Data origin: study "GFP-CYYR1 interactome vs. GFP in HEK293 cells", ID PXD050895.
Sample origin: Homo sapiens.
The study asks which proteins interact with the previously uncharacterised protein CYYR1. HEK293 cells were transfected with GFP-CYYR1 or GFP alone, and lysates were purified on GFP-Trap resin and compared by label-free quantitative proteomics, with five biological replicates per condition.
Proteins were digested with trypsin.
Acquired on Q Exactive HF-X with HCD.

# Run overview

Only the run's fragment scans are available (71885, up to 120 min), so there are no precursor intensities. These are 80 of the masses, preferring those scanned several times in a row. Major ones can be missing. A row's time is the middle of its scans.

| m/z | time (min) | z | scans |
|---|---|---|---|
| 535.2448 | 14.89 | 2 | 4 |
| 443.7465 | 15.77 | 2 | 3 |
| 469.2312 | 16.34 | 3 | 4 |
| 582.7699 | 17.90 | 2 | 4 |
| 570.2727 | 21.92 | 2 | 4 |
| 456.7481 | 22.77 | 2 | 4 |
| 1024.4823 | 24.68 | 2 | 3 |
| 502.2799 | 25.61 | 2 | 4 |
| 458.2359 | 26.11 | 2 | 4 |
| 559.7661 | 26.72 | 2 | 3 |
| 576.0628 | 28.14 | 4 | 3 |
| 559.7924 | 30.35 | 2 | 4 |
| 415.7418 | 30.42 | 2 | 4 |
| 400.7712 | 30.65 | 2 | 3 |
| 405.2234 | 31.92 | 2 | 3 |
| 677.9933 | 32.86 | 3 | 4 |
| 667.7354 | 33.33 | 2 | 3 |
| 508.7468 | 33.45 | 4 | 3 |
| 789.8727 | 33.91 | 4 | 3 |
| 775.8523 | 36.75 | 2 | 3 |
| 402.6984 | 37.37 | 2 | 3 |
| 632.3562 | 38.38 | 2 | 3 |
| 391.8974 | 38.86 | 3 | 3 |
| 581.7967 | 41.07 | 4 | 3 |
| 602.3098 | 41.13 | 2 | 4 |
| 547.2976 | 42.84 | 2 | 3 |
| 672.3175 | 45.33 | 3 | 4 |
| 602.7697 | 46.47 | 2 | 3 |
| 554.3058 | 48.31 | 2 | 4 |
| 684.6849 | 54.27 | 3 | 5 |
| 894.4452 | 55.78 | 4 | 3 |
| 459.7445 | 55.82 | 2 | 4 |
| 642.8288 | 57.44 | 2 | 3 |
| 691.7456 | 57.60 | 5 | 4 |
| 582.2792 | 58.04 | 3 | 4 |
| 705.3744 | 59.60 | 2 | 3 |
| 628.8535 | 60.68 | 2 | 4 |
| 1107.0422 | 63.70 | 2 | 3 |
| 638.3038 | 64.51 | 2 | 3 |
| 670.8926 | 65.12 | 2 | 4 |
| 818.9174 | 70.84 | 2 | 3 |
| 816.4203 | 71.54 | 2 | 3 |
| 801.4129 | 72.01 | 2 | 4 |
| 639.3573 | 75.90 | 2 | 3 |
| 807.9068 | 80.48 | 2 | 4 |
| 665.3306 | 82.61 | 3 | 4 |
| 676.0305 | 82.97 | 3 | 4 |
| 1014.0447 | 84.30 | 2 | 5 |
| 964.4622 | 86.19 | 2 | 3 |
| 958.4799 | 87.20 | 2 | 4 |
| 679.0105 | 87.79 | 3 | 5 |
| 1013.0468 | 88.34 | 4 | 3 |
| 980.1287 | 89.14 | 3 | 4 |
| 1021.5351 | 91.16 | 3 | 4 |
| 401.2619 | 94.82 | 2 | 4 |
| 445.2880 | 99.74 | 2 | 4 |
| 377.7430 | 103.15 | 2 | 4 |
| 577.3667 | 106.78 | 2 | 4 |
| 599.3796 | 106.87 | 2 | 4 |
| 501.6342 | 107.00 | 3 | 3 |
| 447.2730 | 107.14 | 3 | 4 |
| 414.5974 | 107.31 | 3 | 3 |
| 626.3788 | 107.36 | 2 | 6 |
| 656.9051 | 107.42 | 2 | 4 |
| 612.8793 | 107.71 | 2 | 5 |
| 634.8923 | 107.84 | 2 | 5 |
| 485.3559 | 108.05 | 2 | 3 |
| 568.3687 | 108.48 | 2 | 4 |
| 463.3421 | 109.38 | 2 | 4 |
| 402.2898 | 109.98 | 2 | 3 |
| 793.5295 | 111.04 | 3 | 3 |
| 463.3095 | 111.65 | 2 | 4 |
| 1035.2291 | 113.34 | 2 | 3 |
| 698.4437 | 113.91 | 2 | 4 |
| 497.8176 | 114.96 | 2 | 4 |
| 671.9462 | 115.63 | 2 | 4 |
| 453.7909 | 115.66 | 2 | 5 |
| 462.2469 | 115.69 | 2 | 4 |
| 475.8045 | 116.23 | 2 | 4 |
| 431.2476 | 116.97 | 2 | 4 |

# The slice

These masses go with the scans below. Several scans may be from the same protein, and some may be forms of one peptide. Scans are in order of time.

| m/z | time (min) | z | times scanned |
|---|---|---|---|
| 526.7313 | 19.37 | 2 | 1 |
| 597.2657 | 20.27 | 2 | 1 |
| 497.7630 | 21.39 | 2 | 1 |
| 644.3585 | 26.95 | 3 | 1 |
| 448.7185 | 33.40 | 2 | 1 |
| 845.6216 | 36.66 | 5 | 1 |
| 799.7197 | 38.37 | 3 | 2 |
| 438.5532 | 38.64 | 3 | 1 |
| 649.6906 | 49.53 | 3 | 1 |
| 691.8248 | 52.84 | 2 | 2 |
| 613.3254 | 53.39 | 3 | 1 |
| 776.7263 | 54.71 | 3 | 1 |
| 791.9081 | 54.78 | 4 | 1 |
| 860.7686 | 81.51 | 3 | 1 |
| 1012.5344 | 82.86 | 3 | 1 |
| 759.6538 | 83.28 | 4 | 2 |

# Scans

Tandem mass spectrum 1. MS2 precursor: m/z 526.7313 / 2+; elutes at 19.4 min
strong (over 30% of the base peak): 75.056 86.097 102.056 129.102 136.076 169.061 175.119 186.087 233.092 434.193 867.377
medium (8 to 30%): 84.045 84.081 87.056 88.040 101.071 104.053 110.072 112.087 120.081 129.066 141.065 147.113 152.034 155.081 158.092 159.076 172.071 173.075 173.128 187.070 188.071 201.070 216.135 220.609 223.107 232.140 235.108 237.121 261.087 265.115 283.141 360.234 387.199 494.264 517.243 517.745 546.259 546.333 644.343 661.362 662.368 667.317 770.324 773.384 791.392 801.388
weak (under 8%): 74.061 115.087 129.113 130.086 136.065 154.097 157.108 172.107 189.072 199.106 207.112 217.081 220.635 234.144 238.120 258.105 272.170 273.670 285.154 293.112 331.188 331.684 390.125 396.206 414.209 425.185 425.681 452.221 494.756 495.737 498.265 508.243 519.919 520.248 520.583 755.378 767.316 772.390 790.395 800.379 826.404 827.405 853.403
Fragment annotation: y(1) +R (175.12), y(3) +NY (452.22), y(5) +SQ (667.32), y(6) +C (770.32), y(7) +P (867.38), y(7)++ (434.19), b(2) +GQ (186.09), b(3) +P (283.14), y(1)-H2O (157.11), y(7)-H2O++ (425.19), y(7)-NH3++ (425.68), b(2)-NH3 (169.06), a(2) (158.09), Q-NH3 immonium (84.05), N immonium (87.06), Q immonium (101.07), R-NH3 immonium (112.09), R immonium (129.11), Y immonium (136.08)
Call: GQPCSQNYR (0.95)
Protein: Inorganic pyrophosphatase 2, mitochondrial (PPA2, Q9H2U2)

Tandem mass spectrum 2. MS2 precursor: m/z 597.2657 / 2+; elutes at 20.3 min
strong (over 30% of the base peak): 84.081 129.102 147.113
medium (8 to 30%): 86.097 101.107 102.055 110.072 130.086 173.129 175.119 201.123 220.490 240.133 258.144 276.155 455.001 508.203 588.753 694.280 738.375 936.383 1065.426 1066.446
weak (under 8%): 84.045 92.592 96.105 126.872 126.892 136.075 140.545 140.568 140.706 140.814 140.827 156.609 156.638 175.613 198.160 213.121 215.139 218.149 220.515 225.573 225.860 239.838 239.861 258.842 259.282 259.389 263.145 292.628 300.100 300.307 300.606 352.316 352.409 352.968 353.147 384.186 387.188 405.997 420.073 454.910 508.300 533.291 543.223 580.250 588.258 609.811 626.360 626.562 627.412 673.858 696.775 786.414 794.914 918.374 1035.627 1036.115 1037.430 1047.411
Fragment annotation: y(1) +K (147.11), y(2) +E (276.16), y(4) +CE (508.20), y(5) +W (694.28), y(7) +NQ (936.38), y(8) +E (1065.43), b(2) +KE (258.14), b(7) (918.37), b(8) +E (1047.41), y(1)-H2O (129.10), y(1)-NH3 (130.09), y(3)-H2O (387.19), b(2)-H2O (240.13), a(1) (101.11), prec-H2O++ (588.26), prec-NH3++ (588.75), E-H2O immonium (84.05), K-NH3 immonium (84.08), E immonium (102.06)
Call: KENQWCEEK (0.99)
Protein: S-phase kinase-associated protein 1 (SKP1, P63208)

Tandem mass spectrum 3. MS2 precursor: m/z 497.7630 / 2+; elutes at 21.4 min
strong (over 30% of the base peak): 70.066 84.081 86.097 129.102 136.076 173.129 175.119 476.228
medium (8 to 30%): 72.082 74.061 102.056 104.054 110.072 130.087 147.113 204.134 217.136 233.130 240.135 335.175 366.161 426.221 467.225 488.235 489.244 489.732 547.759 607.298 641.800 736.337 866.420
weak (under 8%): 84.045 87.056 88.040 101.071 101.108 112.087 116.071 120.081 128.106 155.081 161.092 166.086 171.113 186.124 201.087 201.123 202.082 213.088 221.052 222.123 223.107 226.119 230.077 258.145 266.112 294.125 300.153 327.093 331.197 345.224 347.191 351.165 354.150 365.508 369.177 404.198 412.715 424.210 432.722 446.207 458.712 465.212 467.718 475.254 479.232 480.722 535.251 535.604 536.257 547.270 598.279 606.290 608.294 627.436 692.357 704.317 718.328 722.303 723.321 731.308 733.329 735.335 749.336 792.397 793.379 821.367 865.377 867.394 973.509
Fragment annotation: y(1) +K (147.11), y(3) +AE (347.19), y(4) +Q (475.25), y(7) +DYL (866.42), y(1)-H2O (129.10), y(1)-NH3 (130.09), y(2)-H2O (258.15), b(2)-H2O (226.12), a(1) (101.11), prec-NH3++ (489.24), E-H2O immonium (84.05), K-NH3 immonium (84.08), L/I immonium (86.10), D immonium (88.04), Q immonium (101.07), E immonium (102.06), Y immonium (136.08)
Call: KDYLQAEK (0.98)
Protein: Superkiller complex protein 3 (SKIC3, Q6PGP7)

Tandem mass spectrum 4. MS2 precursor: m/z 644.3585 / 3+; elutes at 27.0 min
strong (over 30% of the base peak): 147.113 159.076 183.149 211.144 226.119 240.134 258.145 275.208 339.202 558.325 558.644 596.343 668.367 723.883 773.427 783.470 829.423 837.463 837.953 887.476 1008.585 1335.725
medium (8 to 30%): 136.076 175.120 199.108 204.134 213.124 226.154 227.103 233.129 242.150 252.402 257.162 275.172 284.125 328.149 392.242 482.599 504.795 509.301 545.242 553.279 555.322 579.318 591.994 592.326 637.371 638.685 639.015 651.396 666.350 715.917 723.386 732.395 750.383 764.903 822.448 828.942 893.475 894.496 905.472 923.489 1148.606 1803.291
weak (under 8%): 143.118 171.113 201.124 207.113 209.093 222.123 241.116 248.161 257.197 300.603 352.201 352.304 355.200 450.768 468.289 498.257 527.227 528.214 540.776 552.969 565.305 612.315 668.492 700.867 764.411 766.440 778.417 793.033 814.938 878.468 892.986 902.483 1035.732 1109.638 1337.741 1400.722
Fragment annotation: y(1) +K (147.11), y(2) +Q (275.17), y(5) +PSV (558.33), y(7) +PK (783.47), y(7)++ (392.24), y(9) +PQ (1008.59), y(9)++ (504.80), y(10) +T (1109.64), y(10)++ (555.32), y(12) +PE (1335.73), y(12)++ (668.37), y(13)++ +Q (732.40), y(15)++ +PI (837.46), y(15)+++ (558.64), b(2) +KE (258.15), b(3) +P (355.20), b(4) +I (468.29), b(5) +Q (596.34), b(7) +PE (822.45), b(8) +T (923.49), b(10) +PQ (1148.61), b(15)++ (828.94), b(16)++ +Q (892.99), y(2)-H2O (257.16), y(7)-NH3 (766.44), y(8)-NH3 (894.50), y(13)-H2O++ (723.39), y(13)-NH3++ (723.88), y(16)-NH3++ (893.48), b(2)-H2O (240.13), b(2)-NH3 (241.12), b(5)-NH3 (579.32), b(8)-H2O (905.47), prec-NH3+++ (638.69), internal TP-CO (171.11), internal PI-CO (183.15), internal TP (199.11), internal EP-H2O (209.09), internal PI (211.14), internal QP (226.12), internal PK (226.15), internal EP (227.10), internal IQ (242.15), internal PET (328.15), internal PIQ (339.20), internal PKPSVQ (637.37), internal PIQPET (666.35), prec-NH3+++ 13C (639.02)
Call: KEPIQPETPQPKPSVQK (0.99)
Protein: DNA primase large subunit (PRIM2, P49643)

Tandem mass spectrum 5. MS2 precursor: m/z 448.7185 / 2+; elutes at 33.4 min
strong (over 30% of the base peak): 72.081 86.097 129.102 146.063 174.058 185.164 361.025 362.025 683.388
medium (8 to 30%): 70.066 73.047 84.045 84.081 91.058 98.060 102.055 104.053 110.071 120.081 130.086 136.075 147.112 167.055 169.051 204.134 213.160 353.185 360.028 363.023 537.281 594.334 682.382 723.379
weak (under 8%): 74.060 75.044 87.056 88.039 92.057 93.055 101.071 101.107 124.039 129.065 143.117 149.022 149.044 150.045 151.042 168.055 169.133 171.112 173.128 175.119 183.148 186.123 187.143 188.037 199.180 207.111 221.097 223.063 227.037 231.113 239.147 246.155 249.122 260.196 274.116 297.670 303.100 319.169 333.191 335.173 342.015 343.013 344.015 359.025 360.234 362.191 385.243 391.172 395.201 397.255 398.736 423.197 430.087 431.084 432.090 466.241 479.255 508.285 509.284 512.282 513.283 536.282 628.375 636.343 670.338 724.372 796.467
Fragment annotation: y(1) +K (147.11), y(3) +GR (360.23), y(5) +FS (594.33), y(5)++ (297.67), y(6) +E (723.38), y(6)++ (362.19), b(1) +[+42.0106]-M (174.06), b(2) +E (303.10), y(1)-H2O (129.10), y(1)-NH3 (130.09), y(6)-H2O++ (353.19), a(1) (146.06), E-H2O immonium (84.05), K-NH3 immonium (84.08), K immonium (101.11), E immonium (102.06), M immonium (104.05), F immonium (120.08)
Call: [+42.0106]-MEFSGRK (0.85); else other (0.15)
Protein: DNA primase large subunit (PRIM2, P49643)

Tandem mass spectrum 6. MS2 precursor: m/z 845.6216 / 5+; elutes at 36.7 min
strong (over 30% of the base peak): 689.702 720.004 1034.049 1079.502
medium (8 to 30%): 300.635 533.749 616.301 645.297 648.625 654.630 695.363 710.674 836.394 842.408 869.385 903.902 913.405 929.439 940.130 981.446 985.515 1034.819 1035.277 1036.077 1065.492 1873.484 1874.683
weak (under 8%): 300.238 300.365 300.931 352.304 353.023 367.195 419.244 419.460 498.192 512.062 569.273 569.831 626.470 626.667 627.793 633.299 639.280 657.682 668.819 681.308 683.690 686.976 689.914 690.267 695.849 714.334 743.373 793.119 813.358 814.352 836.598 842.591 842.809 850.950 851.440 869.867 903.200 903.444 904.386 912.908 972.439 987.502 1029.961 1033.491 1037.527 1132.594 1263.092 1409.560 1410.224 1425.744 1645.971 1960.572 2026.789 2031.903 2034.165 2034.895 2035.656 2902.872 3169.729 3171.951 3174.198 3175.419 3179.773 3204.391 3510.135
Fragment annotation: y(7) (743.37), y(9) +GE (929.44), y(10)++ +H (533.75), y(13)++ +PLL (695.36), y(16)++ +PLT (850.95), y(19)++ +PTA (985.52), y(20)++ +P (1034.05), y(20)+++ (689.70), b(5) (616.30), b(9)++ (569.27), b(10)++ +Q (633.30), b(11)++ +A (668.82), b(16)++ (869.39), b(17)++ +S (912.91), b(18)++ +H (981.45), b(18)+++ (654.63), b(19)++ +P (1029.96), b(19)+++ (686.98), b(20)++ +V (1079.50), b(20)+++ (720.00), b(17)-H2O++ (903.90), b(17)-NH3++ (904.39), b(18)-H2O++ (972.44), internal PPTA (367.20), b(17)++ 13C (913.41)
Call: HRGQHHQQQQAAGGSESHPVPPTAPLTPLLHGEGASQQPR (0.90)
Protein: 7SK snRNA methylphosphate capping enzyme (MEPCE, Q7L2J0)

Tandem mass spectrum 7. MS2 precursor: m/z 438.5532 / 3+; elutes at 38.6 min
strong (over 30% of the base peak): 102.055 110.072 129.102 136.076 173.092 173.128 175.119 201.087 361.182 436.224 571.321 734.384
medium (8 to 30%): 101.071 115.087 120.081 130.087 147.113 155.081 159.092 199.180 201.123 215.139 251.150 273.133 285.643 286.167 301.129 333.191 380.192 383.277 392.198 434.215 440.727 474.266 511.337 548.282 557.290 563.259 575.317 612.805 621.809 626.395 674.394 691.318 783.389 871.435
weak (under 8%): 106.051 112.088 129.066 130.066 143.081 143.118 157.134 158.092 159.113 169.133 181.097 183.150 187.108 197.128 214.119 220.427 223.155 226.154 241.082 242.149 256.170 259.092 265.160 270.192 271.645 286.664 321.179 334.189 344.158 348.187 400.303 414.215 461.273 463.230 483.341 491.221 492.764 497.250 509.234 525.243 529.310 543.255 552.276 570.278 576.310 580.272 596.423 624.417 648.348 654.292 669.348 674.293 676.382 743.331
Fragment annotation: y(1) +R (175.12), y(3) +GE (361.18), y(3)++ (181.10), y(4) +L (474.27), y(5) +P (571.32), y(5)++ (286.17), y(6) +Y (734.38), y(7) +H (871.44), y(7)++ (436.22), y(8)++ +L (492.76), y(9)++ +E (557.29), y(10)++ +E (621.81), b(2) +AE (201.09), b(5) +ELH (580.27), b(6) +Y (743.33), b(10)++ (570.28), y(1)-NH3 (158.09), y(3)-NH3 (344.16), y(9)-H2O++ (548.28), y(10)-H2O++ (612.81), a(2) (173.09), a(5) (552.28), internal LH-CO (223.16), internal EE-H2O (241.08), internal LH (251.15), internal EE (259.09), internal HY-CO (273.13), internal HY (301.13), internal ELH (380.19), internal LHY (414.22), internal EELH (509.23), internal ELHY (543.26), E immonium (102.06), H immonium (110.07), R-NH3 immonium (112.09), Y immonium (136.08)
Call: AEELHYPLGER (0.99)
Protein: Reticulocalbin-2 (RCN2, Q14257)

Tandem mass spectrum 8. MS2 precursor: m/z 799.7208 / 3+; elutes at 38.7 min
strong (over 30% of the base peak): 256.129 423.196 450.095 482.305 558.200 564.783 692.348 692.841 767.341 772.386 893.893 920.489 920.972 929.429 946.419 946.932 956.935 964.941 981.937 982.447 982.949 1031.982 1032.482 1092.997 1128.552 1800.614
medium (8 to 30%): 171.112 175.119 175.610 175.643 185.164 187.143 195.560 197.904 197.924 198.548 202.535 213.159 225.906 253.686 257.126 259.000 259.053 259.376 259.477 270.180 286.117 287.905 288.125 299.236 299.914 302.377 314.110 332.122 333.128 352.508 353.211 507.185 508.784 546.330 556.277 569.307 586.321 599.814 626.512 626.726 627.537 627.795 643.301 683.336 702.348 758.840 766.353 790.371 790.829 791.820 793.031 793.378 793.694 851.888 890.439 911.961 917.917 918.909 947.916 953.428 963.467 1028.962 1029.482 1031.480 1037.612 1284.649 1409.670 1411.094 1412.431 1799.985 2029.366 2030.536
Fragment annotation: y(1) +R (175.12), y(11)++ (599.81), y(17)++ (893.89), y(18)++ +A (929.43), y(19)++ +A (964.94), y(21)++ +GA (1028.96), y(23)++ +GA (1093.00), b(2) +LV (213.16), b(3) +G (270.18), a(2) (185.16)
Call: LVGAGAAAGESCPDAPRAPQTSSQR (0.90)
Protein: AP-4 complex accessory subunit Tepsin (TEPSIN, Q96N21)

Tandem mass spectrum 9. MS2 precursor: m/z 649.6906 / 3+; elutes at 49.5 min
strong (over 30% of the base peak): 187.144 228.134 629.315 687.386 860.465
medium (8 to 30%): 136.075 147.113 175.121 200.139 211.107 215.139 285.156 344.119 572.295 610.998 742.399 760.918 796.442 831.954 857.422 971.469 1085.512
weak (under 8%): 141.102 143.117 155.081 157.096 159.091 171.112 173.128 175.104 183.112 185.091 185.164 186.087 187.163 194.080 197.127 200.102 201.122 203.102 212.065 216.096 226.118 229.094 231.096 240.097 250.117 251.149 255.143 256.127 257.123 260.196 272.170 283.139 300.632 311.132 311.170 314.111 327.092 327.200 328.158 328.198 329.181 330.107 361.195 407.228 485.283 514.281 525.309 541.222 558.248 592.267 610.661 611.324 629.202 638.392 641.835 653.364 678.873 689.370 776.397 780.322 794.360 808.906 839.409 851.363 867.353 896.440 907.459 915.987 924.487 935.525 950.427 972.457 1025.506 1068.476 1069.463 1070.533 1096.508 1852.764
Fragment annotation: y(1) +R (175.12), y(2) +P (272.17), y(5) +GPV (525.31), y(6) +L (638.39), y(9) +PAE (935.53), y(13)++ (687.39), y(14)++ +F (760.92), y(15)++ +A (796.44), y(16)++ +A (831.95), y(17)++ +G (860.47), y(18)++ +Q (924.49), b(2) +VQ (228.13), b(3) +G (285.16), y(2)-NH3 (255.14), y(13)-NH3++ (678.87), y(18)-NH3++ (915.99), b(2)-NH3 (211.11), a(2) (200.14), internal GAA (200.10), internal QGA (257.12), internal QGAA (328.16)
Call: VQGAAFPGRQPAELGPVPR (0.99)
Protein: PIDD1 alternative open reading frame protein (PIDD1, C0HMD6)
Looks chimeric with: TLNNDLGPNWR/2 at m/z 650.33, with b(2) (215.14), b(3) (329.18), y(2) (361.20), b(5) (558.25), y(4) (572.30), y(5) (629.32), y(6) (742.40), y(7) (857.42), y(8) (971.47), y(9) (1085.51)

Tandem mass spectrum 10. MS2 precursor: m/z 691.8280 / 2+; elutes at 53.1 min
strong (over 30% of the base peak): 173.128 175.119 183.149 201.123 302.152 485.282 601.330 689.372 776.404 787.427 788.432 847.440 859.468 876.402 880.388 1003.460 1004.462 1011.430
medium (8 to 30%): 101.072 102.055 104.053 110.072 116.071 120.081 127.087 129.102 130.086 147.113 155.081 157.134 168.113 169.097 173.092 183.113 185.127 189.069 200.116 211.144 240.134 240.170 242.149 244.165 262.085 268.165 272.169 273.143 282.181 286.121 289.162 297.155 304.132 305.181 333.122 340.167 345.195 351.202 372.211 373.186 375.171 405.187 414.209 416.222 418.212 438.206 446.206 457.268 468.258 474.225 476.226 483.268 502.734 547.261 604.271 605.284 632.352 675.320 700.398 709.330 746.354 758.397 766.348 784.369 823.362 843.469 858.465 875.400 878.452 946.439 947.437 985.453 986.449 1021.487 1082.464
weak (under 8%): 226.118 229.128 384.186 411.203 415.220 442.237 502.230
Fragment annotation: no ion series assigned
Call: unknown

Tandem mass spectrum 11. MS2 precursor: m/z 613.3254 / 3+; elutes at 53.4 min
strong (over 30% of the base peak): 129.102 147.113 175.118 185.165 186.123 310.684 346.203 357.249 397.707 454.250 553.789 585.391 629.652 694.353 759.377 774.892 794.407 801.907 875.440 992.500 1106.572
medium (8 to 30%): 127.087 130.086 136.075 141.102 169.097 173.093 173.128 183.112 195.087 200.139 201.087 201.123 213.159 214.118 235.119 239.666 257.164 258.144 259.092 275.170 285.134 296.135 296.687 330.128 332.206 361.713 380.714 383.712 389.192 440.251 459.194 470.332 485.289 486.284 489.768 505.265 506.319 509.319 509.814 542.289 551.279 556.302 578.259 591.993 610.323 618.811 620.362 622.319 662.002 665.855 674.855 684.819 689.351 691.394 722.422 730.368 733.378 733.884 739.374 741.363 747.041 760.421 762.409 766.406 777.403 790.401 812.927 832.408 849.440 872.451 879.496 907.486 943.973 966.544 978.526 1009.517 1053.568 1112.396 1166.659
Fragment annotation: y(1) +K (147.11), y(3) +PL (357.25), y(4) +I (470.33), y(6) +HD (722.42), y(6)++ (361.71), y(8) +PF (966.54), y(9) +S (1053.57), y(10) +I (1166.66), y(12)++ +HY (733.88), y(13)++ +G (762.41), y(14)++ +T (812.93), y(14)+++ (542.29), b(2) +NV (214.12), b(12)++ (684.82), b(13)++ +I (741.36), y(1)-H2O (129.10), y(1)-NH3 (130.09), a(2) (186.12), Y immonium (136.08)
Call: NVTGHYISPFHDIPLK (0.99)
Protein: Inorganic pyrophosphatase 2, mitochondrial (PPA2, Q9H2U2)

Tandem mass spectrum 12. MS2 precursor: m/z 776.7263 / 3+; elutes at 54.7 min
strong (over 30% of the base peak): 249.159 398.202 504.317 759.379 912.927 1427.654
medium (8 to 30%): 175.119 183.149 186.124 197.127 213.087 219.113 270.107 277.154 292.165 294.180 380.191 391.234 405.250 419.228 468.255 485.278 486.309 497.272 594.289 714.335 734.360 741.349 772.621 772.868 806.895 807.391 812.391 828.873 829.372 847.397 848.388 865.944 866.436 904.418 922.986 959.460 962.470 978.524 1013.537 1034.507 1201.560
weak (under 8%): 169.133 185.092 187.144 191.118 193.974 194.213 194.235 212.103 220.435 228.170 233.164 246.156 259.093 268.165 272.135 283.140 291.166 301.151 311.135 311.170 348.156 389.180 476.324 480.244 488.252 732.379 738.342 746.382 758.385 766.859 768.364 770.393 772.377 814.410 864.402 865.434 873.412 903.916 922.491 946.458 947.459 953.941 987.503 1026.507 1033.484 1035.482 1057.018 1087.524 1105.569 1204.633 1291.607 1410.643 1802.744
Fragment annotation: y(2) +FK (294.18), y(4) +GE (480.24), y(5) +N (594.29), y(6) +F (741.35), y(7) +A (812.39), y(8) +F (959.46), y(9) +Q (1087.52), y(10) +N (1201.56), y(12) +PE (1427.65), y(12)++ (714.34), y(14)++ +GK (806.90), y(15)++ +D (864.40), y(16)++ +P (912.93), y(17)++ +V (962.47), y(18)++ +K (1026.51), b(2) +LY (277.15), b(3) +K (405.25), b(4) +V (504.32), y(12)-NH3 (1410.64), y(16)-H2O++ (903.92), y(16)-NH3++ (904.42), y(17)-NH3++ (953.94), b(4)-H2O (486.31), a(2) (249.16), a(4) (476.32), internal VP-CO (169.13), internal PD-CO (185.09), internal GK (186.12), internal FA-CO (191.12), internal VP (197.13), internal PD (213.09), internal FA (219.11), internal KV (228.17), internal PDG (270.11), internal YK (292.17), internal DGK (301.15), internal YKV (391.23), internal PDGK (398.20), y(14)++ 13C (807.39)
Call: LYKVPDGKPENQFAFNGEFK (0.99)
Protein: Inorganic pyrophosphatase 2, mitochondrial (PPA2, Q9H2U2)

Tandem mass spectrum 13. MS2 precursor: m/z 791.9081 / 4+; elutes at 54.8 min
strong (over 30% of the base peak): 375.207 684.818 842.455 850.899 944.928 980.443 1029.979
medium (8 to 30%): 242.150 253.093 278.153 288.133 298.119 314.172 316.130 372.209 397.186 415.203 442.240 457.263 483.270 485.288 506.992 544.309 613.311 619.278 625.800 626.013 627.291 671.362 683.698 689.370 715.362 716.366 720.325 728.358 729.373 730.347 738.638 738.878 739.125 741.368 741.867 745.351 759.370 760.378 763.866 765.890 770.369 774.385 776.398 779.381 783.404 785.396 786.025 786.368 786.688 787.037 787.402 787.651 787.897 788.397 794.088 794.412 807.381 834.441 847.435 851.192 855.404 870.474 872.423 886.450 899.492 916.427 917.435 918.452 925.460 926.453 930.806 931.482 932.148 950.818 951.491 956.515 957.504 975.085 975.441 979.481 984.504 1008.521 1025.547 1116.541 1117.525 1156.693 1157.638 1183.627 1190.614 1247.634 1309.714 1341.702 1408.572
Against scan 11, the neutral mass is about 1326.65 Da heavier. Recurring here: scan 11's b(12)++ and b(13)++. Shifted by that mass, divided by the ion's charge: scan 11's y(14)+++ to 984.50 (y(26)+++ here).
Fragment annotation: y(2) +MK (278.15), y(3) +P (375.21), y(7) (788.40), y(8) +E (917.44), y(15)++ (842.46), y(17)++ +DI (956.52), y(18)+++ +H (683.70), y(21)++ +SPF (1190.61), y(21)+++ (794.09), y(25)+++ (950.82), y(26)+++ +T (984.50), b(7) (785.40), b(8) +S (872.42), b(10) +PF (1116.54), b(12)++ +HD (684.82), b(13)++ +I (741.37), b(25)+++ (930.81), b(8)-NH3 (855.40), b(17)-NH3++ (951.49), b(18)-NH3++ (1008.52), prec-H2O++++ (787.40), prec-NH3++++ (787.65), b(13)++ 13C (741.87), prec-NH3++++ 13C (787.90)
Call: NVTGHYISPFHDIPLKVNSKEENGIPMK (0.90)
Protein: Inorganic pyrophosphatase 2, mitochondrial (PPA2, Q9H2U2)

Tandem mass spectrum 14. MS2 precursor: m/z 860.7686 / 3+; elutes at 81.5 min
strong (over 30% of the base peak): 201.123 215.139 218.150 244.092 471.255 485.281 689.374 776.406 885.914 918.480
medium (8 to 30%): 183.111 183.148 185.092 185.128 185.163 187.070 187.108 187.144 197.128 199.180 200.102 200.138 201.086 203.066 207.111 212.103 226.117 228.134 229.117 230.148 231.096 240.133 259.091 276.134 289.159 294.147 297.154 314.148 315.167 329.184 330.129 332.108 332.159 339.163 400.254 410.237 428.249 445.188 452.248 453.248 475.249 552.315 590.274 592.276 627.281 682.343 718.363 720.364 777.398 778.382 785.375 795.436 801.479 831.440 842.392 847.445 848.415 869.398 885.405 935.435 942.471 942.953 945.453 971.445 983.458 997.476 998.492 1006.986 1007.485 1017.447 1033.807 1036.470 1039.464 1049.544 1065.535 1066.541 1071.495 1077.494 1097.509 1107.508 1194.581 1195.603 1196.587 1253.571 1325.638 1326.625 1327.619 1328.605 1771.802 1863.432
Fragment annotation: no ion series assigned
Call: none found

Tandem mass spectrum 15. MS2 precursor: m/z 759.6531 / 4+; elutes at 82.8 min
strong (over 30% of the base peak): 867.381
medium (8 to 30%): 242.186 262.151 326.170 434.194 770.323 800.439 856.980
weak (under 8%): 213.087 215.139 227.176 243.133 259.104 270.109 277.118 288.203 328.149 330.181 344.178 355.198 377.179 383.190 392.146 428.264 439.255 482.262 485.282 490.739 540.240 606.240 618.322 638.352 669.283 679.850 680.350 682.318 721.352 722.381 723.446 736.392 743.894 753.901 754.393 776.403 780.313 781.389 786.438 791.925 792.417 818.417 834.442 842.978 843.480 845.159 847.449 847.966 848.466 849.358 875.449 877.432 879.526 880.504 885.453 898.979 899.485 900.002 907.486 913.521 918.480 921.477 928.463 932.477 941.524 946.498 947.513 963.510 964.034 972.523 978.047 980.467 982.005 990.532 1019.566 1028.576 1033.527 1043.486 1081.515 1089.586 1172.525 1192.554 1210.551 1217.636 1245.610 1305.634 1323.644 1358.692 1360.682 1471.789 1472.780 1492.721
Fragment annotation: y(2) +SR (262.15), y(3) +D (377.18), y(4) +Y (540.24), y(5) +E (669.28), y(6) +T (770.32), y(7) +P (867.38), y(7)++ (434.19), y(8) +L (980.47), y(8)++ (490.74), y(9) +T (1081.52), y(10) +E (1210.55), y(11) +L (1323.64), b(2) +LK (242.19), b(7) (723.45), b(9) +GV (879.53), b(14)++ (743.89), b(15)++ +L (800.44), b(16)++ +I (856.98), b(17)++ +L (913.52), b(18)++ +E (978.05), b(19)++ +T (1028.58), y(10)-H2O (1192.55), y(11)-H2O (1305.63), b(15)-NH3++ (791.93), b(16)-H2O++ (847.97), b(16)-NH3++ (848.47), b(19)-H2O++ (1019.57), internal TL (215.14), internal LI (227.18), internal LE (243.13), internal PGD (270.11), internal LET-H2O (326.17), internal PTE (328.15), internal LET (344.18), internal PGDL (383.19), internal PGDLV (482.26), internal PTEYD (606.24)
Call: LKPGDLVGVNKDSYLILETLPTEYDSR (0.99)
Protein: 26S proteasome regulatory subunit 6A (PSMC3, P17980)
Looks chimeric with: LSFEDFVTM[+15.9949]TASR/2 at m/z 760.36, with y(6) (682.32), y(7) (781.39), y(9) (1043.49), y(10) (1172.53)

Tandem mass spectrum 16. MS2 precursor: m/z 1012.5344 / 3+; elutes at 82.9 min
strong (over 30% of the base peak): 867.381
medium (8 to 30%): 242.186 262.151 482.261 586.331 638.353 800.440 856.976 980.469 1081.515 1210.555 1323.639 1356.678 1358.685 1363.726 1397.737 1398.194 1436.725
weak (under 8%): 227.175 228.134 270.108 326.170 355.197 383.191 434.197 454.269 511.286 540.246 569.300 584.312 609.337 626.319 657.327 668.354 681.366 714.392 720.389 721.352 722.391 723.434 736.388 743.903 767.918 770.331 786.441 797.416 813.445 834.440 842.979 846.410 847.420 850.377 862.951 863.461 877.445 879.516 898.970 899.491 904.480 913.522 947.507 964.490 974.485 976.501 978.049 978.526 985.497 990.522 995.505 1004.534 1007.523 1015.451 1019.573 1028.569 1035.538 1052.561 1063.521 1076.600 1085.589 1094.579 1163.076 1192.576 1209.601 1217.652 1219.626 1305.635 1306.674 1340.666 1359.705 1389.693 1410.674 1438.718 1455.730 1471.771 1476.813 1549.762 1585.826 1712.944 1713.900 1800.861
The same neutral mass as scan 15, at another charge and at about the same time. Recurring here: scan 15's y(4), y(6), y(7), y(7)++, y(8), y(9), y(10) and y(11).
Fragment annotation: y(2) +SR (262.15), y(4) +YD (540.25), y(6) +TE (770.33), y(7) +P (867.38), y(7)++ (434.20), y(8) +L (980.47), y(9) +T (1081.52), y(10) +E (1210.56), y(11) +L (1323.64), y(12) +I (1436.73), b(2) +LK (242.19), b(5) +PGD (511.29), b(7) +LV (723.43), b(14)++ (743.90), b(15)++ +L (800.44), b(16) +I (1712.94), b(16)++ (856.98), b(17)++ +L (913.52), b(18)++ +E (978.05), b(19)++ +T (1028.57), y(11)-H2O (1305.64), y(24)-NH3++ (1340.67), b(19)-H2O++ (1019.57), b(20)-NH3++ (1076.60), internal LI (227.18), internal PGD (270.11), internal PGDL (383.19), internal PGDLV (482.26)
Call: LKPGDLVGVNKDSYLILETLPTEYDSR (0.99)
Protein: 26S proteasome regulatory subunit 6A (PSMC3, P17980)

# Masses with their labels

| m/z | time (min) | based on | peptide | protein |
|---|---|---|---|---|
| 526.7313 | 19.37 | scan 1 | GQPCSQNYR | PPA2 |
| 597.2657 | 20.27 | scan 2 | KENQWCEEK | SKP1 |
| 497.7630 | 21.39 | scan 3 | KDYLQAEK | SKIC3 |
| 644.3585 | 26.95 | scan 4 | KEPIQPETPQPKPSVQK | PRIM2 |
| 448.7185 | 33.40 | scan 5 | [+42.0106]-MEFSGRK | PRIM2 |
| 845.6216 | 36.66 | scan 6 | HRGQHHQQQQAAGGSESHPVPPTAPLTPLLHGEGASQQPR | MEPCE |
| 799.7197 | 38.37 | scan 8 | LVGAGAAAGESCPDAPRAPQTSSQR | TEPSIN |
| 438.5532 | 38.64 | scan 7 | AEELHYPLGER | RCN2 |
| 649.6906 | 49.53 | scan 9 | VQGAAFPGRQPAELGPVPR | PIDD1 |
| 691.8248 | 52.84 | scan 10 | unknown | - |
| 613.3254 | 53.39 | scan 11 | NVTGHYISPFHDIPLK | PPA2 |
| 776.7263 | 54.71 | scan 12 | LYKVPDGKPENQFAFNGEFK | PPA2 |
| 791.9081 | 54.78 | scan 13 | NVTGHYISPFHDIPLKVNSKEENGIPMK | PPA2 |
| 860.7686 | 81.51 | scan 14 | unknown | - |
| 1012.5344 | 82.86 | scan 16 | LKPGDLVGVNKDSYLILETLPTEYDSR | PSMC3 |
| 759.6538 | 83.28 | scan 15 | LKPGDLVGVNKDSYLILETLPTEYDSR | PSMC3 |

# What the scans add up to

- Scans 1, 11, 12 and 13: 4 peptides of Inorganic pyrophosphatase 2, mitochondrial (PPA2, Q9H2U2). These scans cover residues 41-49, 54-81 and 240-259 of its 334 residues.
- Scans 4 and 5: 2 peptides of DNA primase large subunit (PRIM2, P49643). These scans cover residues 1-7 and 463-479 of its 509 residues.